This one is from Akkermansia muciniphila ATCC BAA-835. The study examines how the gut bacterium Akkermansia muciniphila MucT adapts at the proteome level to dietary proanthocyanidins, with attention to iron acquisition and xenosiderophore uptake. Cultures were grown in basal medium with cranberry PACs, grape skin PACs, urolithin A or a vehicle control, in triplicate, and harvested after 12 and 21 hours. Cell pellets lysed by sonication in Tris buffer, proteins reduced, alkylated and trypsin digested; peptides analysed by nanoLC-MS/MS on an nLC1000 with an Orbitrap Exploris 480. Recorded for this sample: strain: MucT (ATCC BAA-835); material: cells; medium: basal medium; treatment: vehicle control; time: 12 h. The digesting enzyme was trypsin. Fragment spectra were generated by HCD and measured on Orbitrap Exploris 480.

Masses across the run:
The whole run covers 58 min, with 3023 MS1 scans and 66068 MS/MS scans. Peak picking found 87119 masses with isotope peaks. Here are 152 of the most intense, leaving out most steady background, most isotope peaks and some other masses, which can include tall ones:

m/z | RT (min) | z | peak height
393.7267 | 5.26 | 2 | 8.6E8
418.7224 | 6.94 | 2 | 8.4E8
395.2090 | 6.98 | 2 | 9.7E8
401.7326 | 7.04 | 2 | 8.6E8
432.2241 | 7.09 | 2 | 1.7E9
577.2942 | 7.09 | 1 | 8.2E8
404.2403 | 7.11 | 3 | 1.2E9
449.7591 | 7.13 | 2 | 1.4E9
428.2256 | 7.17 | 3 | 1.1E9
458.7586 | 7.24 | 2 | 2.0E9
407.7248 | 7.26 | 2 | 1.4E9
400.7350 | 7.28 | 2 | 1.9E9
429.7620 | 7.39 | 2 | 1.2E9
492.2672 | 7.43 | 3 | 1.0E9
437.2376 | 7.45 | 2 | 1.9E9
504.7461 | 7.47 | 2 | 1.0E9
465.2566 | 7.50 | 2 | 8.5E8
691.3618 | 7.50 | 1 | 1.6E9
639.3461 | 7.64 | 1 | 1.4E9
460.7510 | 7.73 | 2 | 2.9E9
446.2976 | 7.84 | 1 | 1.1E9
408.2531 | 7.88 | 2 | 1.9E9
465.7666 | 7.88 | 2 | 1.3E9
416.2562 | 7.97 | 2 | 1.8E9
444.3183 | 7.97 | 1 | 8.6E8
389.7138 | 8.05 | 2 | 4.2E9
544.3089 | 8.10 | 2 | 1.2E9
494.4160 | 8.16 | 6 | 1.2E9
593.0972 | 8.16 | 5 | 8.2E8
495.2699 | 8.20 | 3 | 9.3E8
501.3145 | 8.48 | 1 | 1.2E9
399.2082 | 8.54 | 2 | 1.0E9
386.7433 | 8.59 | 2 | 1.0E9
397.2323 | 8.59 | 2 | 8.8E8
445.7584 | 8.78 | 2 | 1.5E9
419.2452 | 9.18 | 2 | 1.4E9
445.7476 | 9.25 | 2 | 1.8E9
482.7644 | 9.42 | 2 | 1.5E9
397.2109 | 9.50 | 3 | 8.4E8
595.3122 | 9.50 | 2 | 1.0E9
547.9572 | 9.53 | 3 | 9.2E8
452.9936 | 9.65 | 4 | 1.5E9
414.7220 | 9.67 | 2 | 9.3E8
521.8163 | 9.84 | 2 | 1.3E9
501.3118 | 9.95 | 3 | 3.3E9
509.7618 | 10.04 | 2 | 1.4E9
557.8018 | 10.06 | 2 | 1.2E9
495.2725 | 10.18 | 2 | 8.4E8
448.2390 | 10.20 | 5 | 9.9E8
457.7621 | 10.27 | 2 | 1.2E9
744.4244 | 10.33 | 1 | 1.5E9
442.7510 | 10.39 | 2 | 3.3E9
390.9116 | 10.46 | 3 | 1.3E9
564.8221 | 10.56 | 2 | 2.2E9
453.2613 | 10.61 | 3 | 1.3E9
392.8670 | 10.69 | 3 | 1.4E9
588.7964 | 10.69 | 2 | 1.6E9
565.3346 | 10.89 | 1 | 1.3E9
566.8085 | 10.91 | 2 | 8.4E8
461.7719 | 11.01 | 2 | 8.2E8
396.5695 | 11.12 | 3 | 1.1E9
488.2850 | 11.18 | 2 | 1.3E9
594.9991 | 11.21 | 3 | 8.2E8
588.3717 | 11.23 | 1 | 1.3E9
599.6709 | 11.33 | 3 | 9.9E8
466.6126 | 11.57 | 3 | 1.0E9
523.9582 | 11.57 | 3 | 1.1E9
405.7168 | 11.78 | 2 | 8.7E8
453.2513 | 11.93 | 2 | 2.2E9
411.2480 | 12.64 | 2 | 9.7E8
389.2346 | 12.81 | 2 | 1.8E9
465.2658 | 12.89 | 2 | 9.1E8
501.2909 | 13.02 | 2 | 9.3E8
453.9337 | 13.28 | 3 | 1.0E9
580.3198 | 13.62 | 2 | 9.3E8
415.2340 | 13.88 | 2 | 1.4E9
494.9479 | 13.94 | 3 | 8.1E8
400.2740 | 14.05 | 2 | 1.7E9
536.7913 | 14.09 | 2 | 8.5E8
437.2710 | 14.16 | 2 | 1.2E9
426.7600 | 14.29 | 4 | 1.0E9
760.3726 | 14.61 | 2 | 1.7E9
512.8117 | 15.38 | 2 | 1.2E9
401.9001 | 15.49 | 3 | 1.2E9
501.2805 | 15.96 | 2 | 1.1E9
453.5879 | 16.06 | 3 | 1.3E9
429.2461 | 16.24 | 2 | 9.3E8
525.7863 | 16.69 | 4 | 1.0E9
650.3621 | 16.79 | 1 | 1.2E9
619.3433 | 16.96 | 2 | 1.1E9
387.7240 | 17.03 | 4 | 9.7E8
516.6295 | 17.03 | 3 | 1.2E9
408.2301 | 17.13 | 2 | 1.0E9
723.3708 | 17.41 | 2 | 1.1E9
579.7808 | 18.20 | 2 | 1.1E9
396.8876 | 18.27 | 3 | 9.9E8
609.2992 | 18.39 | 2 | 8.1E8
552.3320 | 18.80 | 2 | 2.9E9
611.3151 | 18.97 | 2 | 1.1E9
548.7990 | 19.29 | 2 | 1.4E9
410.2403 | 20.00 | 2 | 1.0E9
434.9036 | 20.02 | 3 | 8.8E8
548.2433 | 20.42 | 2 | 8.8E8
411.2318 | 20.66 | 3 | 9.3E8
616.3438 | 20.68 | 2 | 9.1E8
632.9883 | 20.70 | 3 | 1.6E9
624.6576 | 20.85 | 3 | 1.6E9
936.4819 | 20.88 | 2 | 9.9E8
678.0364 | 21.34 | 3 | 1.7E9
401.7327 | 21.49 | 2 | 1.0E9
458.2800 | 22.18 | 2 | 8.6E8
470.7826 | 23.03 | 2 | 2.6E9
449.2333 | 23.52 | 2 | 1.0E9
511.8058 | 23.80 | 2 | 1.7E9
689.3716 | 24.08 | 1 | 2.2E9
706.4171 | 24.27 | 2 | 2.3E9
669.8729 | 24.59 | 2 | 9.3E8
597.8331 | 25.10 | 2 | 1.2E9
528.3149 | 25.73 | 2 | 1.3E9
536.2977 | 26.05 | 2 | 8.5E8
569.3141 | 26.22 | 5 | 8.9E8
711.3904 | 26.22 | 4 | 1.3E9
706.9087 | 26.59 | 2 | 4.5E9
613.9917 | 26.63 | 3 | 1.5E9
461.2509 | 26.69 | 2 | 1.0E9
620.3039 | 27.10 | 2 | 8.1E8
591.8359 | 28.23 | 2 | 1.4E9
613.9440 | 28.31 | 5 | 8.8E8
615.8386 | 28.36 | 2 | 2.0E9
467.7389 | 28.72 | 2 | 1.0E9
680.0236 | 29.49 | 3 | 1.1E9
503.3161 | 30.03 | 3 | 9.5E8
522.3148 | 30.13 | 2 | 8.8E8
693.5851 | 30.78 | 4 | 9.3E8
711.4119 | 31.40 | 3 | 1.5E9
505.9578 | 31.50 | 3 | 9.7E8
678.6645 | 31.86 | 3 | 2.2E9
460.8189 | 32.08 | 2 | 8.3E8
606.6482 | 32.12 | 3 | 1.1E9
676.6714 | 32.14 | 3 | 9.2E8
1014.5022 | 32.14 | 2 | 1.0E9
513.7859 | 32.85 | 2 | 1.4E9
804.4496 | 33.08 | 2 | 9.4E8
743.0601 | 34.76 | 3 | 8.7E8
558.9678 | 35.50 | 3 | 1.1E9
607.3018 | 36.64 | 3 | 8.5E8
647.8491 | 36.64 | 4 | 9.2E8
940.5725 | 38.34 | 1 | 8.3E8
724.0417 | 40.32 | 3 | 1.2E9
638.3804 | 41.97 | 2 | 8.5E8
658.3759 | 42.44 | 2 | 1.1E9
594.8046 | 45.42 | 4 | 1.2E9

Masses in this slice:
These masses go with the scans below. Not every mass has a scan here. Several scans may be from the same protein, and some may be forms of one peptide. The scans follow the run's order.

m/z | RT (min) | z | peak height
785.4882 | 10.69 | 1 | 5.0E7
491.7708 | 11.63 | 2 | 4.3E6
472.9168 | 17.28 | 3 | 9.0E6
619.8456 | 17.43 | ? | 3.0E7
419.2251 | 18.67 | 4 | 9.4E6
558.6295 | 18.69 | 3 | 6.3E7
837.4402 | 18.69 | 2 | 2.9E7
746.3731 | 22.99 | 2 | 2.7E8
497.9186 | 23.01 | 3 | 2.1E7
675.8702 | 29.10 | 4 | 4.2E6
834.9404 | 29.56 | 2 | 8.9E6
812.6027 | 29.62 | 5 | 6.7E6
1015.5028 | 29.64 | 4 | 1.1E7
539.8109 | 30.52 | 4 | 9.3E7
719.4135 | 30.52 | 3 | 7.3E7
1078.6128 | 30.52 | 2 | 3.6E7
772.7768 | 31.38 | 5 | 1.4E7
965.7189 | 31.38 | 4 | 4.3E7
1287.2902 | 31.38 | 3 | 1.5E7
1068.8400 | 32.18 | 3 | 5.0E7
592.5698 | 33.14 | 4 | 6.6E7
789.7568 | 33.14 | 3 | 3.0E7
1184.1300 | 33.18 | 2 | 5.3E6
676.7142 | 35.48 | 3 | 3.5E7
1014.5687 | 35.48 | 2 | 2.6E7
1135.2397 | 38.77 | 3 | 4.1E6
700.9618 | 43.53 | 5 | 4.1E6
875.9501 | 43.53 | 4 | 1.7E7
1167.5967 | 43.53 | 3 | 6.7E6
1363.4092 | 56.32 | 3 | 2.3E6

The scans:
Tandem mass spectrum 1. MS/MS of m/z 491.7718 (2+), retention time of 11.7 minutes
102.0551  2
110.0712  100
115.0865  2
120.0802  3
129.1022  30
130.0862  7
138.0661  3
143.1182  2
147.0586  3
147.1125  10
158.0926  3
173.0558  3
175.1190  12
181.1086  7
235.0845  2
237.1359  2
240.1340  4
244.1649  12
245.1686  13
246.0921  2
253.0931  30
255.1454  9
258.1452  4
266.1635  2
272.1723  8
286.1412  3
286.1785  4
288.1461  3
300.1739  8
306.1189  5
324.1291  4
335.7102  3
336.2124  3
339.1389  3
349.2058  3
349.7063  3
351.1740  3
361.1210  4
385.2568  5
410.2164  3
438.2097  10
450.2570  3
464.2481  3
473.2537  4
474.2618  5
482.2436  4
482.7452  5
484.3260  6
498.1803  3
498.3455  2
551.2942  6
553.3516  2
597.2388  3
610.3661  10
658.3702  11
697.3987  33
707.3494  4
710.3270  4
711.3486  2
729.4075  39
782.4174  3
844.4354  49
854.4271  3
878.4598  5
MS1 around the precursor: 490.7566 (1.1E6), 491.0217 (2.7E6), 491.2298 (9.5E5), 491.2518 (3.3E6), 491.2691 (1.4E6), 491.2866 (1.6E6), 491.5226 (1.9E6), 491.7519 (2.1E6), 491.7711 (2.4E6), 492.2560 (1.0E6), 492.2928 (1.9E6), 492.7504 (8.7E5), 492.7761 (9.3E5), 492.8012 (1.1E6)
Assigned peaks: 147.1125: y(1); 553.3516: y(5); 610.3661: y(6); 697.3987: y(7); 349.2058: y(7)^2; 173.0558: b(2); 286.1412: b(3); 129.1022: y(1)-18; 130.0862: y(1)-17; 258.1452: a(3); 339.1389: internal SGGH; 110.0712: imm H
Peptide: DGLSGGHVIK (0.99)
Source protein: Phosphoribosylformimino-5-aminoimidazole carboxamide ribotide isomerase (Amuc_1457, B2UL06)

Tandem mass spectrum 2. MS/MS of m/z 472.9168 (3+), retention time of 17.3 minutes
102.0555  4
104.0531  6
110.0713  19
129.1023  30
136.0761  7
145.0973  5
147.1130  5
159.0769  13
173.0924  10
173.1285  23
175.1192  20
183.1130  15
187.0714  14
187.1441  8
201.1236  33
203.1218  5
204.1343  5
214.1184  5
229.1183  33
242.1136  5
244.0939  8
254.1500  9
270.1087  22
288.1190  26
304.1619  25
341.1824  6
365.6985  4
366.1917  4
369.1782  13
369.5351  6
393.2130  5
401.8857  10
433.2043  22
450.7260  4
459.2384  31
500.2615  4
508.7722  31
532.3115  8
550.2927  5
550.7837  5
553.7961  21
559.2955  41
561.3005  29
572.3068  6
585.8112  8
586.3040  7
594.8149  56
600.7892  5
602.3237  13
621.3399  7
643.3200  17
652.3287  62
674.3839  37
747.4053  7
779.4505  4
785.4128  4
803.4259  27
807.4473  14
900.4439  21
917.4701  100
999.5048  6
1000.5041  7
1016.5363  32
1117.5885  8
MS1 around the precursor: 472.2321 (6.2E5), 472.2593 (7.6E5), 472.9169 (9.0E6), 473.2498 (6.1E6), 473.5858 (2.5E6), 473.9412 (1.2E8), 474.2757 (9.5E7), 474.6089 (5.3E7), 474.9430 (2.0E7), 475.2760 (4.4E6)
Assigned peaks: 175.1192: y(1); 304.1619: y(2); 433.2043: y(3); 561.3005: y(4); 674.3839: y(5); 803.4259: y(6); 917.4701: y(7); 459.2384: y(7)^2; 1016.5363: y(8); 508.7722: y(8)^2; 1117.5885: y(9); 559.2955: y(9)^2; 594.8149: y(10)^2; 652.3287: y(11)^2; 229.1183: b(2); 785.4128: y(6)-18; 393.2130: y(6)-18^2; 900.4439: y(7)-17; 450.7260: y(7)-17^2; 999.5048: y(8)-17; 500.2615: y(8)-17^2; 550.2927: y(9)-18^2; 550.7837: y(9)-17^2; 585.8112: y(10)-18^2; 586.3040: y(10)-17^2; 643.3200: y(11)-18^2; 201.1236: a(2); 145.0973: internal AT-28; 159.0769: internal DA-28; 173.0924: internal AT; 187.0714: internal DA; 214.1184: internal VN; 244.0939: internal NE; 270.1087: internal DAT-18; 288.1190: internal DAT; 102.0555: imm E; 1000.5041: y(8)-17 13C
Peptide: IDATVNELKEER (0.99)
Source protein: Malate dehydrogenase (mdh, B2UKY5)

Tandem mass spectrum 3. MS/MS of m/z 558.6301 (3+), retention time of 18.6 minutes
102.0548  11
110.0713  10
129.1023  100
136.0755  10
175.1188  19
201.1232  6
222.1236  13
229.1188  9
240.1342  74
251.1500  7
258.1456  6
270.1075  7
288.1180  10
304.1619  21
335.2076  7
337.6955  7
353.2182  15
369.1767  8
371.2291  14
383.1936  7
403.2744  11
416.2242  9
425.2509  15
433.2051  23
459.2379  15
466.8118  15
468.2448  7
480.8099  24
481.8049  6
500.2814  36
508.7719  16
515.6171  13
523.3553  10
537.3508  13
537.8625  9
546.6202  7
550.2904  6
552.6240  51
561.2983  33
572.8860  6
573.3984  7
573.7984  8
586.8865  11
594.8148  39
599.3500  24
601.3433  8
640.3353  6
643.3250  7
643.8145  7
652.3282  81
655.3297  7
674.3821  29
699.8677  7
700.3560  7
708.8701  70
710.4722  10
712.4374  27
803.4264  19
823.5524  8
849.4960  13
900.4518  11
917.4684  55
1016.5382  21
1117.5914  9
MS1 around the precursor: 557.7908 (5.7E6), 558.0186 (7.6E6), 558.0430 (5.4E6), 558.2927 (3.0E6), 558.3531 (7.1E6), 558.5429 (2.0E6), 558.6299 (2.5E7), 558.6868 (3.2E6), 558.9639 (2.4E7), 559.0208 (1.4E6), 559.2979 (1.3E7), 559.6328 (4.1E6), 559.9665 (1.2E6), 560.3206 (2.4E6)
Against scan 2, the neutral mass is about 257.14 Da heavier. The peaks in common include that scan's y(6), y(7), y(7)^2, y(8), y(8)^2, y(9), y(10)^2 and y(11)^2.
Assigned peaks: 175.1188: y(1); 304.1619: y(2); 433.2051: y(3); 561.2983: y(4); 674.3821: y(5); 337.6955: y(5)^2; 803.4264: y(6); 917.4684: y(7); 459.2379: y(7)^2; 1016.5382: y(8); 508.7719: y(8)^2; 1117.5914: y(9); 594.8148: y(10)^2; 652.3282: y(11)^2; 708.8701: y(12)^2; 515.6171: y(13)^3; 258.1456: b(2); 371.2291: b(3); 550.2904: y(9)-18^2; 643.3250: y(11)-18^2; 643.8145: y(11)-17^2; 699.8677: y(12)-18^2; 700.3560: y(12)-17^2; 240.1342: b(2)-18; 353.2182: b(3)-18; 468.2448: b(4)-18; 640.3353: b(6)-18; 102.0548: a(1); 552.6240: parent-18^3; 201.1232: internal TV; 229.1188: internal ID; 270.1075: internal DAT-18; 288.1180: internal DAT
Peptide: EKIDATVNELKEER (0.99)
Source protein: Malate dehydrogenase (mdh, B2UKY5)
Likely co-fragmented peptide: VRVVQKLHLVPVER [z=3] - 500.2814: y(4); 599.3500: y(5); 710.4722: b(6); 712.4374: y(6); 823.5524: b(7); 849.4960: y(7)

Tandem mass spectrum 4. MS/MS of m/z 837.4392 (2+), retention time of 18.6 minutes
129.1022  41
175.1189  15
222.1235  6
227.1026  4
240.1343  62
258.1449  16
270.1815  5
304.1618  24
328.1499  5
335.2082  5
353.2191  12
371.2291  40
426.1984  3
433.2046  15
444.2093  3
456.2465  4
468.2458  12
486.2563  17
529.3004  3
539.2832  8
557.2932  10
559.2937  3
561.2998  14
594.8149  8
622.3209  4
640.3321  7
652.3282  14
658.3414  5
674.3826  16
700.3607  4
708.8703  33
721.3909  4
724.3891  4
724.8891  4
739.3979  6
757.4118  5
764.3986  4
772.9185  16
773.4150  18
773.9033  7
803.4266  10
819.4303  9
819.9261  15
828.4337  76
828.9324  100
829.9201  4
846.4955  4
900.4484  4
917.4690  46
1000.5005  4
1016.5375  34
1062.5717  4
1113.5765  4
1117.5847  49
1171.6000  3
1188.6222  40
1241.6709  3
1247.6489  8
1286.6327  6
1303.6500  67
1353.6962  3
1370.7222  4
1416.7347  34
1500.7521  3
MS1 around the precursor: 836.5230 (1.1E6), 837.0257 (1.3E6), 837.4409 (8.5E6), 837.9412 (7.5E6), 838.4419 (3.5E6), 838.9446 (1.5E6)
The same neutral mass as scan 3, at another charge and at about the same time. The peaks in common include scan 3's y(5), y(6), y(7), y(8), y(9), y(10)^2, y(11)^2 and y(12)^2.
Assigned peaks: 175.1189: y(1); 304.1618: y(2); 433.2046: y(3); 561.2998: y(4); 674.3826: y(5); 803.4266: y(6); 917.4690: y(7); 1016.5375: y(8); 1117.5847: y(9); 559.2937: y(9)^2; 1188.6222: y(10); 594.8149: y(10)^2; 1303.6500: y(11); 652.3282: y(11)^2; 1416.7347: y(12); 708.8703: y(12)^2; 772.9185: y(13)^2; 258.1449: b(2); 371.2291: b(3); 486.2563: b(4); 557.2932: b(5); 658.3414: b(6); 757.4118: b(7); 1000.5005: b(9); 1113.5765: b(10); 1241.6709: b(11); 1370.7222: b(12); 900.4484: y(7)-17; 1171.6000: y(10)-17; 1286.6327: y(11)-17; 700.3607: y(12)-17^2; 764.3986: y(13)-17^2; 240.1343: b(2)-18; 353.2191: b(3)-18; 468.2458: b(4)-18; 539.2832: b(5)-18; 640.3321: b(6)-18; 739.3979: b(7)-18; 1353.6962: b(12)-17; 529.3004: a(5); 828.4337: parent-18^2; 828.9324: parent-17^2; 444.2093: internal TVNE; 456.2465: internal VNEL; 773.4150: y(13)^2 13C
Peptide: EKIDATVNELKEER (0.99)
Source protein: Malate dehydrogenase (mdh, B2UKY5)

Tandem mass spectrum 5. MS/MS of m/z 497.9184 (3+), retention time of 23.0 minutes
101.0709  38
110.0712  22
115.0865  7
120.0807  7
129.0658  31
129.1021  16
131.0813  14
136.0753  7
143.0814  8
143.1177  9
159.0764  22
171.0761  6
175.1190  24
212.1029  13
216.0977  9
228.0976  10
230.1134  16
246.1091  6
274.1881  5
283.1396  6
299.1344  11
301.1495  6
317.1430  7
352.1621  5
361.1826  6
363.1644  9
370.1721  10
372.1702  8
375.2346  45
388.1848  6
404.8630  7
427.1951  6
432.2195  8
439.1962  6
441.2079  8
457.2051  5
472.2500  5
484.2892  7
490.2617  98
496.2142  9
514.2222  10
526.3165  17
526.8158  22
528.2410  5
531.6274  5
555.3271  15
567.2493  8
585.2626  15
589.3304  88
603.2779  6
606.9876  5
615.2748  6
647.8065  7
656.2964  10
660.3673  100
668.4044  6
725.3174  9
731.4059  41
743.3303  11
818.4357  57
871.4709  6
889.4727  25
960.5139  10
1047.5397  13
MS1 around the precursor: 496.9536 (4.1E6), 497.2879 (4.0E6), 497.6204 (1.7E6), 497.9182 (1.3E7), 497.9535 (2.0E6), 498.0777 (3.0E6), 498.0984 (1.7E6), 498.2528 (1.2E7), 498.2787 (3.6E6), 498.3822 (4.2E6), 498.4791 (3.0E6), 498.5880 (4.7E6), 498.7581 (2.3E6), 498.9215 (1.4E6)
Assigned peaks: 175.1190: y(1); 274.1881: y(2); 375.2346: y(3); 490.2617: y(4); 589.3304: y(5); 660.3673: y(6); 731.4059: y(7); 818.4357: y(8); 889.4727: y(9); 960.5139: y(10); 1047.5397: y(11); 129.0658: b(2); 216.0977: b(3); 603.2779: b(8); 472.2500: y(4)-18; 871.4709: y(9)-18; 427.1951: b(6)-18; 514.2222: b(7)-18; 585.2626: b(8)-18; 656.2964: b(9)-18; 743.3303: b(10)-18; 101.0709: a(2); 115.0865: internal AA-28; 131.0813: internal AS-28; 143.0814: internal AA; 159.0764: internal AS; 212.1029: internal SAA-18; 228.0976: internal ASS-18; 230.1134: internal SAA; 246.1091: internal ASS; 301.1495: internal AASA; 317.1430: internal ASSA
Peptide: GASSAASAASAAVDTVR (0.99)
Source protein: Malate dehydrogenase (mdh, B2UKY5)

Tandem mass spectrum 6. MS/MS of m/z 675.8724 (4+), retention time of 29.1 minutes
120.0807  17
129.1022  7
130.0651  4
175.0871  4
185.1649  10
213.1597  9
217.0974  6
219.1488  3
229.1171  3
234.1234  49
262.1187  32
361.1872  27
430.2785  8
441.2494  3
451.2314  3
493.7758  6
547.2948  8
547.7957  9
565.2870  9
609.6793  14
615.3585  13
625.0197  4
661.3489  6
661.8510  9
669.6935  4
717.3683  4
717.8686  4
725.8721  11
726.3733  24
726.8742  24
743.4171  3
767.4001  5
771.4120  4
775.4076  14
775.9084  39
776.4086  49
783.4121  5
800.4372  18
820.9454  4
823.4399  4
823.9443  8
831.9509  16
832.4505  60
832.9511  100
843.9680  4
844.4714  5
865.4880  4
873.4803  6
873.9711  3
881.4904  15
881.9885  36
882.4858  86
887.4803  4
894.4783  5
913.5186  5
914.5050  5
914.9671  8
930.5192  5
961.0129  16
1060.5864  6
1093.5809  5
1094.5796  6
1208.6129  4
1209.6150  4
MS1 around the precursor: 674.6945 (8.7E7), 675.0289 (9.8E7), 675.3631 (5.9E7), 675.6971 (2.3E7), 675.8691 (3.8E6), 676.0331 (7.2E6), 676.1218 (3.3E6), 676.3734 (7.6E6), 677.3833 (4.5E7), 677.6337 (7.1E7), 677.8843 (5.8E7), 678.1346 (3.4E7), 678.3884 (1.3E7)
Assigned peaks: 430.2785: y(4); 615.3585: y(6); 743.4171: y(7); 800.4372: y(8); 913.5186: y(9); 1060.5864: y(10); 843.9680: y(16)^2; 451.2314: b(8)^2; 565.2870: b(10)^2; 771.4120: b(14)^2; 820.9454: b(15)^2; 894.4783: b(16)^2; 783.4121: y(8)-17; 120.0807: imm F; 844.4714: y(16)^2 13C
Peptide: AGMERKDLLDINGKVFIGQGQAIAR (0.90)
Source protein: Malate dehydrogenase (mdh, B2UKY5)

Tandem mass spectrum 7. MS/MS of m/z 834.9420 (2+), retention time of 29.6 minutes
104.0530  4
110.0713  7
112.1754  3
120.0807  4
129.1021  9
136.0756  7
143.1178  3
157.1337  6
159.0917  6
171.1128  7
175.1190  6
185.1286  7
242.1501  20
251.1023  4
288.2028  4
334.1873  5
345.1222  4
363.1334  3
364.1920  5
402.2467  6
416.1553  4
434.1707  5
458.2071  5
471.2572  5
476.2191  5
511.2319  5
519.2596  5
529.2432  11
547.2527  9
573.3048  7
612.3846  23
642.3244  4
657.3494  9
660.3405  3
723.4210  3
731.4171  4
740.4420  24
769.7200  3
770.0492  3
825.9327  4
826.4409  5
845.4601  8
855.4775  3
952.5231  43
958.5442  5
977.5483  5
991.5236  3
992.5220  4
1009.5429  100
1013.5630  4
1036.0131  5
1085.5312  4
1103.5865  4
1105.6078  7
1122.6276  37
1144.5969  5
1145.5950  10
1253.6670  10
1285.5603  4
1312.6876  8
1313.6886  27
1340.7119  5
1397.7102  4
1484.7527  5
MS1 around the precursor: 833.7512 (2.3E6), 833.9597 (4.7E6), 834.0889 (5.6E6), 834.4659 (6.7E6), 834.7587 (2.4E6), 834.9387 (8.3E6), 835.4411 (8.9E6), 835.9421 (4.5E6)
Assigned peaks: 175.1190: y(1); 288.2028: y(2); 402.2467: y(3); 612.3846: y(5); 740.4420: y(6); 952.5231: y(8); 1009.5429: y(9); 1122.6276: y(10); 1253.6670: y(11); 1340.7119: y(12); 1397.7102: y(13); 1484.7527: y(14); 185.1286: b(2); 547.2527: b(6); 660.3405: b(7); 723.4210: y(6)-17; 991.5236: y(9)-18; 992.5220: y(9)-17; 1105.6078: y(10)-17; 529.2432: b(6)-18; 642.3244: b(7)-18; 157.1337: a(2); 519.2596: a(6); 825.9327: parent-18^2; 143.1178: internal LG-28; 171.1128: internal LG; 363.1334: internal SGSM; 104.0530: imm M; 826.4409: parent-18^2 13C
Peptide: IASGSMLGPDQPINLR (0.99)
Source protein: Malate dehydrogenase (mdh, B2UKY5)

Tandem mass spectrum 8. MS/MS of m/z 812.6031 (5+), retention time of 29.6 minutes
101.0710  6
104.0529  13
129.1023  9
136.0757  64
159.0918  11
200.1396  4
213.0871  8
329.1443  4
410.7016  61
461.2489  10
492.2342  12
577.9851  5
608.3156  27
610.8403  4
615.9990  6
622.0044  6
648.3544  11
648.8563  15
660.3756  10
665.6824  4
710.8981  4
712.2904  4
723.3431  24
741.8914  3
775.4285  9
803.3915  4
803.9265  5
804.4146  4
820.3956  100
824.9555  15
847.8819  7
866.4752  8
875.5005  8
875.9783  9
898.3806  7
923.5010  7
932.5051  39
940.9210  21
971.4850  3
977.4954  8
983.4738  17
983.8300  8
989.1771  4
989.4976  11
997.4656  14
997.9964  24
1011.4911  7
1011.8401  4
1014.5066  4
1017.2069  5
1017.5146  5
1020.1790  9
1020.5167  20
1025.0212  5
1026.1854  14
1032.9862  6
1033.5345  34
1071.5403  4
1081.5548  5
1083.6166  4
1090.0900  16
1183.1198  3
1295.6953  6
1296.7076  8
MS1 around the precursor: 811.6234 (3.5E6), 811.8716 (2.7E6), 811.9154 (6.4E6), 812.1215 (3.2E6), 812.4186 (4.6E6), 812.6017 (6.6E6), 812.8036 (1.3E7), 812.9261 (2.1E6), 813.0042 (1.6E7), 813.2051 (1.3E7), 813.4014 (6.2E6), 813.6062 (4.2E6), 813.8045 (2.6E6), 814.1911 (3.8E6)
Assigned peaks: 461.2489: y(4); 608.3156: y(5); 723.3431: y(6); 820.3956: y(7); 410.7016: y(7)^2; 492.2342: y(8)^2; 847.8819: y(15)^2; 940.9210: y(16)^2; 997.4656: y(17)^2; 1032.9862: y(18)^2; 200.1396: b(2); 1083.6166: b(11); 610.8403: b(12)^2; 660.3756: b(13)^2; 710.8981: b(14)^2; 775.4285: b(15)^2; 824.9555: b(16)^2; 932.5051: b(18)^2; 622.0044: b(18)^3; 665.6824: b(19)^3; 1033.5345: b(20)^2; 1090.0900: b(21)^2; 1183.1198: b(22)^2; 1026.1854: b(29)^3; 866.4752: b(17)-18^2; 923.5010: b(18)-18^2; 989.4976: b(19)-17^2; 1025.0212: b(20)-17^2; 213.0871: internal PD; 101.0710: imm Q; 104.0529: imm M; 136.0757: imm Y; 159.0918: imm W
Peptide: AKSQLAEKAGVHVTEVTNMAIWGNHSSTQYPDFTNAR (0.90)
Source protein: Malate dehydrogenase (mdh, B2UKY5)

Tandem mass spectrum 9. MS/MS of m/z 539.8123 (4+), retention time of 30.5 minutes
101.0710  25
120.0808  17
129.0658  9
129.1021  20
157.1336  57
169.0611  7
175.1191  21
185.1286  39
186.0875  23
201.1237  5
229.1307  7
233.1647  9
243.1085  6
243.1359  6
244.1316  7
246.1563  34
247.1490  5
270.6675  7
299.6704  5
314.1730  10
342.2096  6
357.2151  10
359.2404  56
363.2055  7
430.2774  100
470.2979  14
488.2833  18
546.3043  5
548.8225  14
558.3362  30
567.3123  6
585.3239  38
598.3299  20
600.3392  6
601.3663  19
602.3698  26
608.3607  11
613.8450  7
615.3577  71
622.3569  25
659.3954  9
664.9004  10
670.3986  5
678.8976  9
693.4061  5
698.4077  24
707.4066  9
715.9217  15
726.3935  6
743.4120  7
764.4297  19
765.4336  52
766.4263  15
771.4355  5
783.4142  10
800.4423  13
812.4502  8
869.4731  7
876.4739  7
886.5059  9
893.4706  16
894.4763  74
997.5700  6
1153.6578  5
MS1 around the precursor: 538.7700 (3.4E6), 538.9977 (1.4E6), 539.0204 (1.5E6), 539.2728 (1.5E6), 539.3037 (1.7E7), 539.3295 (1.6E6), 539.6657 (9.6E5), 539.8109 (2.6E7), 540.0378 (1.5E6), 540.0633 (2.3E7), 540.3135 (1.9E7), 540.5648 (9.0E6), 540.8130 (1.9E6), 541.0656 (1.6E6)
Compared with scan 6, the neutral mass is about 544.24 Da lighter. Shared peaks include scan 6's y(4), y(6), y(7) and y(8). Shifted by that mass, divided by the ion's charge: that scan's b(15)^2 to 548.8225 (b(10)^2 here), b(16)^2 to 622.3569 (b(11)^2 here).
Assigned peaks: 175.1191: y(1); 246.1563: y(2); 359.2404: y(3); 430.2774: y(4); 558.3362: y(5); 615.3577: y(6); 743.4120: y(7); 800.4423: y(8); 244.1316: b(2); 357.2151: b(3); 470.2979: b(4); 585.3239: b(5); 698.4077: b(6); 812.4502: b(7); 869.4731: b(8); 997.5700: b(9); 548.8225: b(10)^2; 622.3569: b(11)^2; 678.8976: b(12)^2; 707.4066: b(13)^2; 771.4355: b(14)^2; 229.1307: y(2)-17; 342.2096: y(3)-17; 598.3299: y(6)-17; 299.6704: y(6)-17^2; 726.3935: y(7)-17; 783.4142: y(8)-17; 567.3123: b(5)-18; 613.8450: b(11)-17^2; 157.1336: internal AI-28; 185.1286: internal AI; 186.0875: internal GQ; 243.1085: internal GQG; 101.0710: imm Q; 120.0808: imm F
Peptide: KDLLDINGKVFIGQGQAIAR (0.99)
Source protein: Malate dehydrogenase (mdh, B2UKY5)

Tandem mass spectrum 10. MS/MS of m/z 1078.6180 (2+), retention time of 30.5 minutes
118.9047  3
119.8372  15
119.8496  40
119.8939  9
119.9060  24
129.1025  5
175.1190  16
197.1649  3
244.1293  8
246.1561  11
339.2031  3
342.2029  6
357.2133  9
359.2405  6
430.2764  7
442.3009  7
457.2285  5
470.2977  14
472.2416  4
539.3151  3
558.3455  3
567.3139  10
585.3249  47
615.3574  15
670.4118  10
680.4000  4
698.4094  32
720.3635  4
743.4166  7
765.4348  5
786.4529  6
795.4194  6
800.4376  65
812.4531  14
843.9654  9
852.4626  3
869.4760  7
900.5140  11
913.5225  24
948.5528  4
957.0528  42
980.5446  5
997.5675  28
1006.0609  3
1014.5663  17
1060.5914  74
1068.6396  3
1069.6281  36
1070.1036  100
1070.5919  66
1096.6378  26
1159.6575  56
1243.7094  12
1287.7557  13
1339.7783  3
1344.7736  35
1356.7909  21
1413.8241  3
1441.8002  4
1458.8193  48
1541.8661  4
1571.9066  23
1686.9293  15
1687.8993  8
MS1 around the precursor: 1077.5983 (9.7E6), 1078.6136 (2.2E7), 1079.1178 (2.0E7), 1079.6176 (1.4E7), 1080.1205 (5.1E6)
Same neutral mass as scan 9, in a different charge state and at about the same time. Shared peaks include that scan's b(9), y(1), y(2), y(3), y(4), y(6), y(7) and y(8).
Assigned peaks: 175.1190: y(1); 246.1561: y(2); 359.2405: y(3); 430.2764: y(4); 615.3574: y(6); 743.4166: y(7); 800.4376: y(8); 913.5225: y(9); 1060.5914: y(10); 1159.6575: y(11); 1287.7557: y(12); 1344.7736: y(13); 1458.8193: y(14); 1571.9066: y(15); 786.4529: y(15)^2; 1686.9293: y(16); 843.9654: y(16)^2; 900.5140: y(17)^2; 957.0528: y(18)^2; 1014.5663: y(19)^2; 244.1293: b(2); 357.2133: b(3); 470.2977: b(4); 585.3249: b(5); 698.4094: b(6); 812.4531: b(7); 869.4760: b(8); 997.5675: b(9); 1096.6378: b(10); 1243.7094: b(11); 1356.7909: b(12); 1413.8241: b(13); 1541.8661: b(14); 1441.8002: y(14)-17; 1006.0609: y(19)-17^2; 339.2031: b(3)-18; 567.3139: b(5)-18; 680.4000: b(6)-18; 795.4194: b(7)-17; 980.5446: b(9)-17; 442.3009: a(4); 670.4118: a(6); 1068.6396: a(10); 1070.1036: parent-17^2; 342.2029: internal DLL; 457.2285: internal DLLD
Peptide: KDLLDINGKVFIGQGQAIAR (0.99)
Source protein: Malate dehydrogenase (mdh, B2UKY5)

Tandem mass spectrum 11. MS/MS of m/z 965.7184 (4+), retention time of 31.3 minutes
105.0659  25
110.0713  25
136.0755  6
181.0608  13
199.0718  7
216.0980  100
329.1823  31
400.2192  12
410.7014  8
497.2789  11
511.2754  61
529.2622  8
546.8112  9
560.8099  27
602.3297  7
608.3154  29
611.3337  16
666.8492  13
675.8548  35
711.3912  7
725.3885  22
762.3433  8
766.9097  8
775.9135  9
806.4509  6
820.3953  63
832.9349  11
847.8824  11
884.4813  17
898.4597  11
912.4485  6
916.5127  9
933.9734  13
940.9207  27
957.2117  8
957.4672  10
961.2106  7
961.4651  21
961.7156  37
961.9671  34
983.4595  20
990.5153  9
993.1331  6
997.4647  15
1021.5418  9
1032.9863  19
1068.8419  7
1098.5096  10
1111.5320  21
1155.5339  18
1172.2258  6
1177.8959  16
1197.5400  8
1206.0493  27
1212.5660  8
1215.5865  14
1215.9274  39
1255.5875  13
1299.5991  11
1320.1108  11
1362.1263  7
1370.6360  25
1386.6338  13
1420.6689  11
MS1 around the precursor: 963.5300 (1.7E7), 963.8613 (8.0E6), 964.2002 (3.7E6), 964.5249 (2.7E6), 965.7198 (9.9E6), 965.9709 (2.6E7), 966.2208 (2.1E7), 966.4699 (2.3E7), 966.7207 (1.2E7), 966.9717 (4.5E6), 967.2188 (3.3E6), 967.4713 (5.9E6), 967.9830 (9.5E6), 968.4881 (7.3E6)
Compared with scan 8, this peptide measures about 199.13 Da lighter. Shared peaks include scan 8's y(5), y(7), y(7)^2, y(15)^2, y(16)^2, y(17)^2 and y(18)^2. Shifted by that mass, divided by the ion's charge: that scan's b(11) to 884.4813 (b(9) here), b(12)^2 to 511.2754 (b(10)^2 here), b(13)^2 to 560.8099 (b(11)^2 here), b(14)^2 to 611.3337 (b(12)^2 here), b(15)^2 to 675.8548 (b(13)^2 here).
Assigned peaks: 608.3154: y(5); 820.3953: y(7); 410.7014: y(7)^2; 983.4595: y(8); 1212.5660: y(10); 1299.5991: y(11); 1386.6338: y(12); 762.3433: y(13)^2; 847.8824: y(15)^2; 940.9207: y(16)^2; 997.4647: y(17)^2; 1032.9863: y(18)^2; 1098.5096: y(19)^2; 1206.0493: y(21)^2; 1255.5875: y(22)^2; 1320.1108: y(23)^2; 1370.6360: y(24)^2; 1177.8959: y(32)^3; 1215.5865: y(33)^3; 216.0980: b(2); 329.1823: b(3); 400.2192: b(4); 529.2622: b(5); 884.4813: b(9); 1021.5418: b(10); 511.2754: b(10)^2; 560.8099: b(11)^2; 611.3337: b(12)^2; 675.8548: b(13)^2; 725.3885: b(14)^2; 775.9135: b(15)^2; 832.9349: b(16)^2; 898.4597: b(17)^2; 933.9734: b(18)^2; 990.5153: b(19)^2; 1197.5400: y(21)-17^2; 199.0718: b(2)-17; 602.3297: b(12)-18^2; 666.8492: b(13)-18^2; 766.9097: b(15)-18^2; 961.2106: parent-18^4; 961.4651: parent-17^4; 110.0713: imm H; 136.0755: imm Y; 961.7156: parent-17^4 13C; 961.9671: parent-17^4 13C2; 1215.9274: y(33)^3 13C
Peptide: SQLAEKAGVHVTEVTNMAIWGNHSSTQYPDFTNAR (0.99)
Source protein: Malate dehydrogenase (mdh, B2UKY5)

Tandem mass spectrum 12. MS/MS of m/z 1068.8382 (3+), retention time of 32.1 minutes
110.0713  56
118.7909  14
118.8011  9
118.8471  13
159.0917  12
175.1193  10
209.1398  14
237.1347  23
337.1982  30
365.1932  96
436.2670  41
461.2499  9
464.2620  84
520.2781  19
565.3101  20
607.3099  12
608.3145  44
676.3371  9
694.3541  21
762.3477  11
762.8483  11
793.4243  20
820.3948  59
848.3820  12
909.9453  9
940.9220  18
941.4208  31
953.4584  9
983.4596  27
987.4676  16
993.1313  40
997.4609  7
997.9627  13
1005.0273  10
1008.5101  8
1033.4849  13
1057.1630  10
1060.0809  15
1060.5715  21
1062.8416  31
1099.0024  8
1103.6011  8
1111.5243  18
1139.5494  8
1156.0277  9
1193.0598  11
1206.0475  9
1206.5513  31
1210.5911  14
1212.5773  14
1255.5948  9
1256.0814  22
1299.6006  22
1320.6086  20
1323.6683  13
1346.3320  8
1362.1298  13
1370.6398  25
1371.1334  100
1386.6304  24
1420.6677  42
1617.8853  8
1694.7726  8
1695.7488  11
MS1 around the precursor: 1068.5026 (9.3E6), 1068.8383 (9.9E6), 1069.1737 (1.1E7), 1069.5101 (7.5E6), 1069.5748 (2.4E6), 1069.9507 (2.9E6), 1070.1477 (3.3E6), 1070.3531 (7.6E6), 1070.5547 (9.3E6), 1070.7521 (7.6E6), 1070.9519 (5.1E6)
Against scan 11, the neutral mass is about 655.35 Da lighter. Recurring here: that scan's y(5), y(7), y(8), y(10), y(11), y(12) and y(13)^2.
Assigned peaks: 175.1193: y(1); 461.2499: y(4); 608.3145: y(5); 820.3948: y(7); 983.4596: y(8); 1111.5243: y(9); 1212.5773: y(10); 1299.6006: y(11); 1386.6304: y(12); 762.3477: y(13)^2; 1695.7488: y(15); 848.3820: y(15)^2; 941.4208: y(16)^2; 997.9627: y(17)^2; 1033.4849: y(18)^2; 1099.0024: y(19)^2; 1156.0277: y(20)^2; 1206.5513: y(21)^2; 1256.0814: y(22)^2; 1320.6086: y(23)^2; 1371.1334: y(24)^2; 1420.6677: y(25)^2; 993.1313: y(26)^3; 365.1932: b(4); 464.2620: b(5); 565.3101: b(6); 694.3541: b(7); 793.4243: b(8); 1008.5101: b(10); 1139.5494: b(11); 1210.5911: b(12); 1323.6683: b(13); 909.9453: b(17)^2; 953.4584: b(18)^2; 1193.0598: b(22)^2; 1362.1298: y(24)-18^2; 676.3371: b(7)-18; 337.1982: a(4); 436.2670: a(5); 1062.8416: parent-18^3; 209.1398: internal VH-28; 237.1347: internal VH; 110.0713: imm H; 159.0917: imm W; 762.8483: y(13)^2 13C
Peptide: AGVHVTEVTNMAIWGN(deam)HSSTQYPDFTNAR (0.95)
Source protein: Malate dehydrogenase (mdh, B2UKY5)

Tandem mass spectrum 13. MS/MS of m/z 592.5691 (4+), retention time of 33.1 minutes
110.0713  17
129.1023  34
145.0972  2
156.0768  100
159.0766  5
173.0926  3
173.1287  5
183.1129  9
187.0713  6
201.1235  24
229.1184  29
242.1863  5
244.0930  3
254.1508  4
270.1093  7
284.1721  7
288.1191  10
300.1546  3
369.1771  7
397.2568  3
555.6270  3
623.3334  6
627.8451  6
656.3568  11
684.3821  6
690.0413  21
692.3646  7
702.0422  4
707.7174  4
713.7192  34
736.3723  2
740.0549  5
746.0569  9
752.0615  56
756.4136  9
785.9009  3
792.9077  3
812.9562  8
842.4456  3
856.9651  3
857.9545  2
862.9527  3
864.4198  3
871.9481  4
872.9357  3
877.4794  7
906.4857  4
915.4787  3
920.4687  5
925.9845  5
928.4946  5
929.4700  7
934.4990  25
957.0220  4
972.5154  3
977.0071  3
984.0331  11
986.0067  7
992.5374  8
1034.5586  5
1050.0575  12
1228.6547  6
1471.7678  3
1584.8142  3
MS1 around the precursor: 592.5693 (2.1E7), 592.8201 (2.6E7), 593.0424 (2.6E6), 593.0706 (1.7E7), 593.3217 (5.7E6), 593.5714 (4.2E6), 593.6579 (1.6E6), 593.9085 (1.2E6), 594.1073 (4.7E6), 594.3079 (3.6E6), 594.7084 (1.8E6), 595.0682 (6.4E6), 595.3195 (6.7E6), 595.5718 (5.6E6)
Against scan 2, the neutral mass is about 950.52 Da heavier. Shared peaks include that scan's b(2). Shifted by that mass, divided by the ion's charge: scan 2's y(7)^2 to 934.4990 (y(16)^2 here), y(8)^2 to 984.0331 (y(17)^2 here), y(9)^2 to 1034.5586 (y(18)^2 here).
Assigned peaks: 156.0768: y(1); 284.1721: y(2); 397.2568: y(3); 627.8451: y(11)^2; 692.3646: y(12)^2; 756.4136: y(13)^2; 812.9562: y(14)^2; 877.4794: y(15)^2; 934.4990: y(16)^2; 623.3334: y(16)^3; 984.0331: y(17)^2; 656.3568: y(17)^3; 1034.5586: y(18)^2; 690.0413: y(18)^3; 713.7192: y(19)^3; 752.0615: y(20)^3; 229.1184: b(2); 300.1546: b(3); 929.4700: b(17)^2; 986.0067: b(18)^2; 925.9845: y(16)-17^2; 977.0071: b(18)-18^2; 201.1235: a(2); 145.0972: internal AT-28; 159.0766: internal DA-28; 173.0926: internal AT; 187.0713: internal DA; 242.1863: internal LK; 244.0930: internal NE; 270.1093: internal DAT-18; 288.1191: internal DAT; 110.0713: imm H
Peptide: IDATVNELKEERDAVSSLLKH (0.99)
Source protein: Malate dehydrogenase (mdh, B2UKY5)

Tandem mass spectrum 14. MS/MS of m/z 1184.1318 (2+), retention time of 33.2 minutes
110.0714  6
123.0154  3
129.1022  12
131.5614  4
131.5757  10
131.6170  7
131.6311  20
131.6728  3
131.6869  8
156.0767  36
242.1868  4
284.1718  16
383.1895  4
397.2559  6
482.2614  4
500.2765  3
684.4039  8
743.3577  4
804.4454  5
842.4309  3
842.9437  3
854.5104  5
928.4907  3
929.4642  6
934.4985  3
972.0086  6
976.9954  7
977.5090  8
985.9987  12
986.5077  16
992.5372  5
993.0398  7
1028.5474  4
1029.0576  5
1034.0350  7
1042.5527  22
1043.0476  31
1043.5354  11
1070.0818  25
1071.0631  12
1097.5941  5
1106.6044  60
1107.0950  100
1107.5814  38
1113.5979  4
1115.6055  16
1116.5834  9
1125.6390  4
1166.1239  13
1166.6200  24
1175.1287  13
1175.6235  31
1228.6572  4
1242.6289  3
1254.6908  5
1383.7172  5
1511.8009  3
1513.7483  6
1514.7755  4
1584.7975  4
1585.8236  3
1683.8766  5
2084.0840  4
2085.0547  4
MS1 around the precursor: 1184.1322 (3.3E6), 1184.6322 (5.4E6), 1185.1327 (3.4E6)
Same neutral mass as scan 13, at another charge and at about the same time. Recurring here: scan 13's b(17)^2, b(18)^2, y(1), y(2), y(3) and y(16)^2.
Assigned peaks: 156.0767: y(1); 284.1718: y(2); 397.2559: y(3); 684.4039: y(6); 854.5104: y(8); 1125.6390: y(10); 1254.6908: y(11); 1383.7172: y(12); 1511.8009: y(13); 934.4985: y(16)^2; 1070.0818: y(19)^2; 500.2765: b(5); 743.3577: b(7); 1113.5979: b(10); 1242.6289: b(11); 1513.7483: b(13); 1584.7975: b(14); 1683.8766: b(15); 842.4309: b(15)^2; 929.4642: b(17)^2; 985.9987: b(18)^2; 2084.0840: b(19); 1042.5527: b(19)^2; 1106.6044: b(20)^2; 804.4454: y(14)-17^2; 383.1895: b(4)-18; 482.2614: b(5)-18; 976.9954: b(18)-18^2; 977.5090: b(18)-17^2; 1034.0350: b(19)-17^2; 1097.5941: b(20)-18^2; 1175.1287: parent-18^2; 1175.6235: parent-17^2; 242.1868: internal LK; 110.0714: imm H; 986.5077: b(18)^2 13C; 1043.0476: b(19)^2 13C
Peptide: IDATVNELKEERDAVSSLLKH (0.99)
Source protein: Malate dehydrogenase (mdh, B2UKY5)

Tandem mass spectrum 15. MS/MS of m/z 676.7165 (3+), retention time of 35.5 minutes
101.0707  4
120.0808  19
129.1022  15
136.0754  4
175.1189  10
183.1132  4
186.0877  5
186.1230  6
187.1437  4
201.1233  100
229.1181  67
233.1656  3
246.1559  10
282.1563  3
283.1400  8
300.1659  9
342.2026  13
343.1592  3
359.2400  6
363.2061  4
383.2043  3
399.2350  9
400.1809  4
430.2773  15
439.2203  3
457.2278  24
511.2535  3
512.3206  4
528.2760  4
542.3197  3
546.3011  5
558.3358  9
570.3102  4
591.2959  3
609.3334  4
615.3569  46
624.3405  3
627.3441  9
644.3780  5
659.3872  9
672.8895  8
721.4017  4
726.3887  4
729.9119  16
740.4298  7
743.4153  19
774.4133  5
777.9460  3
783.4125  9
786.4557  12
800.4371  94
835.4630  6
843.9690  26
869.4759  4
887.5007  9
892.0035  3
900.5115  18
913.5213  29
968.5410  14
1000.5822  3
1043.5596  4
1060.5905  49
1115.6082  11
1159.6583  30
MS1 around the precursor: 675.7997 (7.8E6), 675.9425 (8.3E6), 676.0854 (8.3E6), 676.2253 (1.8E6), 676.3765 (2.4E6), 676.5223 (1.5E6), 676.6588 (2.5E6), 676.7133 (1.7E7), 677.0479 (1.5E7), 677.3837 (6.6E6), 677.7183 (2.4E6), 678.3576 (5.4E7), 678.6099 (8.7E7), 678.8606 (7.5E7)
Relative to scan 9, this peptide measures about 128.09 Da lighter. The peaks in common include scan 9's y(1), y(2), y(3), y(4), y(5), y(6), y(7) and y(8). Moved by the same mass: scan 9's b(3) to 229.1181 (b(2) here), b(4) to 342.2026 (b(3) here), b(5) to 457.2278 (b(4) here), b(6) to 570.3102 (b(5) here), b(9) to 869.4759 (b(8) here).
Assigned peaks: 175.1189: y(1); 246.1559: y(2); 359.2400: y(3); 430.2773: y(4); 558.3358: y(5); 615.3569: y(6); 743.4153: y(7); 800.4371: y(8); 913.5213: y(9); 1060.5905: y(10); 1159.6583: y(11); 644.3780: y(12)^2; 672.8895: y(13)^2; 729.9119: y(14)^2; 786.4557: y(15)^2; 843.9690: y(16)^2; 900.5115: y(17)^2; 229.1181: b(2); 342.2026: b(3); 457.2278: b(4); 570.3102: b(5); 869.4759: b(8); 968.5410: b(9); 1115.6082: b(10); 726.3887: y(7)-17; 783.4125: y(8)-17; 1043.5596: y(10)-17; 721.4017: y(14)-17^2; 777.9460: y(15)-17^2; 439.2203: b(4)-18; 201.1233: a(2); 542.3197: a(5); 186.0877: internal GQ; 186.1230: internal GK; 300.1659: internal NGK; 343.1592: internal DIN; 399.2350: internal NGKV; 400.1809: internal DING; 101.0707: imm Q; 120.0808: imm F
Peptide: DLLDINGKVFIGQGQAIAR (0.99)
Source protein: Malate dehydrogenase (mdh, B2UKY5)

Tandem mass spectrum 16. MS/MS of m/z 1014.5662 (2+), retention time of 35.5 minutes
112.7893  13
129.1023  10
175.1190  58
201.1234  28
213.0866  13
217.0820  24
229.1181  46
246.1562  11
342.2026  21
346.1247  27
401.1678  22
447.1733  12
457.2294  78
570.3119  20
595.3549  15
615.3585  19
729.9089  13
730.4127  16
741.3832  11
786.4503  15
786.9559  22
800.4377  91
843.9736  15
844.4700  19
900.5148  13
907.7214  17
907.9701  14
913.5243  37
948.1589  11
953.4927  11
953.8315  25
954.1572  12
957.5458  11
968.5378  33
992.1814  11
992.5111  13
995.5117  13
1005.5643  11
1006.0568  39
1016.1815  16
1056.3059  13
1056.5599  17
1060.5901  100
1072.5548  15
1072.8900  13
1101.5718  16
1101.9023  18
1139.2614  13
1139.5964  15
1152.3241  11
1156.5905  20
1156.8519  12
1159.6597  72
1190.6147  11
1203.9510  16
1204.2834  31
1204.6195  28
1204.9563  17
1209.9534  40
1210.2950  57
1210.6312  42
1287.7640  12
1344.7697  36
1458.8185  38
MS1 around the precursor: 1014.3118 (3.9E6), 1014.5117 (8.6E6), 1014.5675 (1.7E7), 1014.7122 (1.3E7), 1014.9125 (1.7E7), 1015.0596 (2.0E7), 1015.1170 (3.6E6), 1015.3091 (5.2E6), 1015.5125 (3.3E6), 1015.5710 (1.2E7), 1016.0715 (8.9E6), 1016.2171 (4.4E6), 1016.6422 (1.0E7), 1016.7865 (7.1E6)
Same neutral mass as scan 15, in a different charge state and at about the same time. Shared peaks include scan 15's y(8), y(9), y(10), y(11), y(14)^2, y(15)^2, y(16)^2 and y(17)^2.
Assigned peaks: 175.1190: y(1); 246.1562: y(2); 615.3585: y(6); 800.4377: y(8); 913.5243: y(9); 1060.5901: y(10); 1159.6597: y(11); 1287.7640: y(12); 1344.7697: y(13); 1458.8185: y(14); 729.9089: y(14)^2; 786.4503: y(15)^2; 843.9736: y(16)^2; 900.5148: y(17)^2; 229.1181: b(2); 342.2026: b(3); 457.2294: b(4); 570.3119: b(5); 741.3832: b(7); 968.5378: b(9); 201.1234: a(2); 1005.5643: parent-18^2; 1006.0568: parent-17^2; 730.4127: y(14)^2 13C; 786.9559: y(15)^2 13C; 844.4700: y(16)^2 13C
Peptide: DLLDINGKVFIGQGQAIAR (0.99)
Source protein: Malate dehydrogenase (mdh, B2UKY5)

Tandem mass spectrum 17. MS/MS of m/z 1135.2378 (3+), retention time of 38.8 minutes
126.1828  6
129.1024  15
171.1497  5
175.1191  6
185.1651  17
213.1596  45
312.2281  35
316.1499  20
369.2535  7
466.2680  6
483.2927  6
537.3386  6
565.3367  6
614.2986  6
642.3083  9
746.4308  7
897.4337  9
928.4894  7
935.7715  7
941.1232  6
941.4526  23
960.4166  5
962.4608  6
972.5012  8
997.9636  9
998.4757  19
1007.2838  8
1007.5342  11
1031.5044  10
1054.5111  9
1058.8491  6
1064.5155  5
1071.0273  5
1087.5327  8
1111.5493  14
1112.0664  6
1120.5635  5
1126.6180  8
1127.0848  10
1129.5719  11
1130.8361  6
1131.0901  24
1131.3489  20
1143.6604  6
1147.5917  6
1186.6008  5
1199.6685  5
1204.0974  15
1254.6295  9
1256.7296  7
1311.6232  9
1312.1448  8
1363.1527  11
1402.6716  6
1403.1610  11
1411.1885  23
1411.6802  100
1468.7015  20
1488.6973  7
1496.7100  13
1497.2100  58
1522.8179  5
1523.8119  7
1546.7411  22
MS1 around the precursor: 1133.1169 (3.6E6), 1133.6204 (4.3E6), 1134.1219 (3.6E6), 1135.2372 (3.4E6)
Assigned peaks: 175.1191: y(1); 928.4894: y(7); 614.2986: y(10)^2; 962.4608: y(17)^2; 997.9636: y(18)^2; 1054.5111: y(19)^2; 1204.0974: y(22)^2; 1254.6295: y(23)^2; 1311.6232: y(24)^2; 1363.1527: y(25)^2; 1411.6802: y(26)^2; 1468.7015: y(27)^2; 1497.2100: y(28)^2; 1546.7411: y(29)^2; 1064.5155: y(30)^3; 213.1596: b(2); 312.2281: b(3); 1402.6716: y(26)-18^2; 1403.1610: y(26)-17^2; 1488.6973: y(28)-17^2; 565.3367: b(6)-17; 185.1651: a(2); 1129.5719: parent-17^3; 369.2535: internal LVVG
Peptide: VLVVGNPCNTN(deam)ALIAMHNASGVPSDRFFAMTR (0.55); VLVVGNPCNTNALIAMHN(deam)ASGVPSDRFFAMTR (0.20)
Localization is not certain.
Source protein: Malate dehydrogenase (mdh, B2UKY5), if the peptide is right

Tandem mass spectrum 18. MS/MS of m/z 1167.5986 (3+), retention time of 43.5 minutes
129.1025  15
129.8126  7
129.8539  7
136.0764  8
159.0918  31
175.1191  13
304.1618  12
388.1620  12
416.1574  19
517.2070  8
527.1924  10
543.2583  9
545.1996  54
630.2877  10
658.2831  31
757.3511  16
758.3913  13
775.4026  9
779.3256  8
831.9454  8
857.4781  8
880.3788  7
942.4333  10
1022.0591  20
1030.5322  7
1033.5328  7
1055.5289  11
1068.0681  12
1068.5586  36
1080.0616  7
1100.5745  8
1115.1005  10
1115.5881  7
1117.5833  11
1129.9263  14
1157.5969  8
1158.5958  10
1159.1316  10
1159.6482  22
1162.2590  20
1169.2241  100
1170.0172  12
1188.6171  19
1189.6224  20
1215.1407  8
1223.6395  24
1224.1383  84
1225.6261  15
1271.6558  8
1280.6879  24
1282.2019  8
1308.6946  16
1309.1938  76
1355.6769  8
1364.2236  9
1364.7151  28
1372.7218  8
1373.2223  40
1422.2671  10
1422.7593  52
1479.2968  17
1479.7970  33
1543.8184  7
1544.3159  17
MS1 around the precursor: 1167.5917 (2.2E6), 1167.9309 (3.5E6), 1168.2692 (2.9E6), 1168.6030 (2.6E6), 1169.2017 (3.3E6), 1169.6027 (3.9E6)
Compared with scan 3, this peptide measures about 1826.91 Da heavier. The peaks in common include that scan's y(1), y(2) and y(9).
Assigned peaks: 175.1191: y(1); 304.1618: y(2); 1117.5833: y(9); 1188.6171: y(10); 1068.0681: y(18)^2; 1223.6395: y(21)^2; 1308.6946: y(23)^2; 1372.7218: y(24)^2; 1422.2671: y(25)^2; 416.1574: b(4); 545.1996: b(5); 658.2831: b(6); 757.3511: b(7); 942.4333: b(9); 1055.5289: b(10); 1100.5745: y(9)-17; 1215.1407: y(21)-17^2; 1271.6558: y(22)-17^2; 1364.2236: y(24)-17^2; 527.1924: b(5)-18; 388.1620: a(4); 517.2070: a(5); 630.2877: a(6); 159.0918: imm W; 1189.6224: y(10) 13C; 1364.7151: y(24)-17^2 13C
Peptide: DGGWEIVQGLPVDAFSREKIDATVNELKEER (0.90)
Source protein: Malate dehydrogenase (mdh, B2UKY5)

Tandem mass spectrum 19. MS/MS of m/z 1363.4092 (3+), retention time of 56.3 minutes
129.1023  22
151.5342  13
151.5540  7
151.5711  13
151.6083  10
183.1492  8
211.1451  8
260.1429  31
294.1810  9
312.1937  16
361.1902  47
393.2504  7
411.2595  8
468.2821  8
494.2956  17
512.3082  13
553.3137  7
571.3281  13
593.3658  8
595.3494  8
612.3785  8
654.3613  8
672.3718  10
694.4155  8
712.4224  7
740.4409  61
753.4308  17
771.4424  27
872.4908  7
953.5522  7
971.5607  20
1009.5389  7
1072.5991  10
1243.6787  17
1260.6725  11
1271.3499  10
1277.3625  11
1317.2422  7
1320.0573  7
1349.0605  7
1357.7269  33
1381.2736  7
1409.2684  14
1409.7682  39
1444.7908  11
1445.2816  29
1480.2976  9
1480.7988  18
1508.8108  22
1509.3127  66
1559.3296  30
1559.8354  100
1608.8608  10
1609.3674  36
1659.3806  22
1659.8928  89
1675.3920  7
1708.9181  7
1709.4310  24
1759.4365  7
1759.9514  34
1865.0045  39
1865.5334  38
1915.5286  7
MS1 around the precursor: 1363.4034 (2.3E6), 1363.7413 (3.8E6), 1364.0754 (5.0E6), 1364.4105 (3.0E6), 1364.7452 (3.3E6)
Compared with scan 7, the neutral mass is about 2419.34 Da heavier. Shared peaks include that scan's y(5), y(6) and y(9).
Assigned peaks: 612.3785: y(5); 740.4409: y(6); 1009.5389: y(9); 1409.2684: y(26)^2; 1444.7908: y(27)^2; 1480.2976: y(28)^2; 1508.8108: y(29)^2; 1559.3296: y(30)^2; 1608.8608: y(31)^2; 1659.3806: y(32)^2; 1708.9181: y(33)^2; 1759.4365: y(34)^2; 260.1429: b(2); 361.1902: b(3); 571.3281: b(5); 672.3718: b(6); 771.4424: b(7); 872.4908: b(8); 971.5607: b(9); 1072.5991: b(10); 595.3494: y(5)-17; 553.3137: b(5)-18; 654.3613: b(6)-18; 753.4308: b(7)-18; 953.5522: b(9)-18; 1409.7682: b(28)-17^2; 1559.8354: b(31)-18^2; 1357.7269: parent-17^3; 183.1492: internal PI-28; 211.1451: internal PI; 294.1810: internal TPI-18; 312.1937: internal TPI; 411.2595: internal PITV; 512.3082: internal PITVT; 1445.2816: y(27)^2 13C; 1480.7988: y(28)^2 13C; 1509.3127: y(29)^2 13C; 1609.3674: y(31)^2 13C; 1709.4310: y(33)^2 13C
Peptide: MKTPITVTVTGAAGQIAYSLLFRIASGSMLGPDQPINLR (0.90)
Source protein: Malate dehydrogenase (mdh, B2UKY5)

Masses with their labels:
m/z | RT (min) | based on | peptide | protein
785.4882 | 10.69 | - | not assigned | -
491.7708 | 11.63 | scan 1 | DGLSGGHVIK | Phosphoribosylformimino-5-aminoimidazole carboxamide ribotide isomerase (B2UL06)
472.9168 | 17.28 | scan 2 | IDATVNELKEER | mdh
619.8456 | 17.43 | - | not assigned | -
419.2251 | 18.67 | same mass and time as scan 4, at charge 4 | EKIDATVNELKEER | mdh
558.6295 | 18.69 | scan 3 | EKIDATVNELKEER | mdh
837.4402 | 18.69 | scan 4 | EKIDATVNELKEER | mdh
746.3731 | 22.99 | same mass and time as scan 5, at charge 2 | GASSAASAASAAVDTVR | mdh
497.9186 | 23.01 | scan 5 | GASSAASAASAAVDTVR | mdh
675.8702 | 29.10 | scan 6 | AGMERKDLLDINGKVFIGQGQAIAR | mdh
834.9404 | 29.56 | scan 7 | IASGSMLGPDQPINLR | mdh
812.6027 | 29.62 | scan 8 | AKSQLAEKAGVHVTEVTNMAIWGNHSSTQYPDFTNAR | mdh
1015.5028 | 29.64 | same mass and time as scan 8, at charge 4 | AKSQLAEKAGVHVTEVTNMAIWGNHSSTQYPDFTNAR | mdh
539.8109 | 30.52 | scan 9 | KDLLDINGKVFIGQGQAIAR | mdh
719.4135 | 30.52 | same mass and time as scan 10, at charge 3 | KDLLDINGKVFIGQGQAIAR | mdh
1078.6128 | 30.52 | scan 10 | KDLLDINGKVFIGQGQAIAR | mdh
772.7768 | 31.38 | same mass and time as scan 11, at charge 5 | SQLAEKAGVHVTEVTNMAIWGNHSSTQYPDFTNAR | mdh
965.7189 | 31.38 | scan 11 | SQLAEKAGVHVTEVTNMAIWGNHSSTQYPDFTNAR | mdh
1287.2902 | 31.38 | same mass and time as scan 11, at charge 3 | SQLAEKAGVHVTEVTNMAIWGNHSSTQYPDFTNAR | mdh
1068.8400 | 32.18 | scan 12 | AGVHVTEVTNMAIWGN(deam)HSSTQYPDFTNAR | mdh
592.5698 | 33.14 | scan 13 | IDATVNELKEERDAVSSLLKH | mdh
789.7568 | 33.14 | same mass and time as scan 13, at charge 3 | IDATVNELKEERDAVSSLLKH | mdh
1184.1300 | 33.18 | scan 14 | IDATVNELKEERDAVSSLLKH | mdh
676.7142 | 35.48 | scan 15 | DLLDINGKVFIGQGQAIAR | mdh
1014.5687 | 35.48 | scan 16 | DLLDINGKVFIGQGQAIAR | mdh
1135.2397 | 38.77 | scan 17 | VLVVGNPCNTN(deam)ALIAMHNASGVPSDRFFAMTR (uncertain) | mdh, if the peptide is right
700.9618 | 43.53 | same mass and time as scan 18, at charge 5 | DGGWEIVQGLPVDAFSREKIDATVNELKEER | mdh
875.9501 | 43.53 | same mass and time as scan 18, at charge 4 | DGGWEIVQGLPVDAFSREKIDATVNELKEER | mdh
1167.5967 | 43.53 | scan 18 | DGGWEIVQGLPVDAFSREKIDATVNELKEER | mdh
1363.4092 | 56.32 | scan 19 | MKTPITVTVTGAAGQIAYSLLFRIASGSMLGPDQPINLR | mdh

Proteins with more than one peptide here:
- Scans 2, 3, 4, 5, 6, 7, 8, 9, 10, 11, 12, 13, 14, 15, 16, 18 and 19: 13 peptides of Malate dehydrogenase (mdh, B2UKY5). These scans cover residues 1-39, 94-118, 163-199, 235-251 and 290-329 of its 329 residues. Scan 17 may belong here too.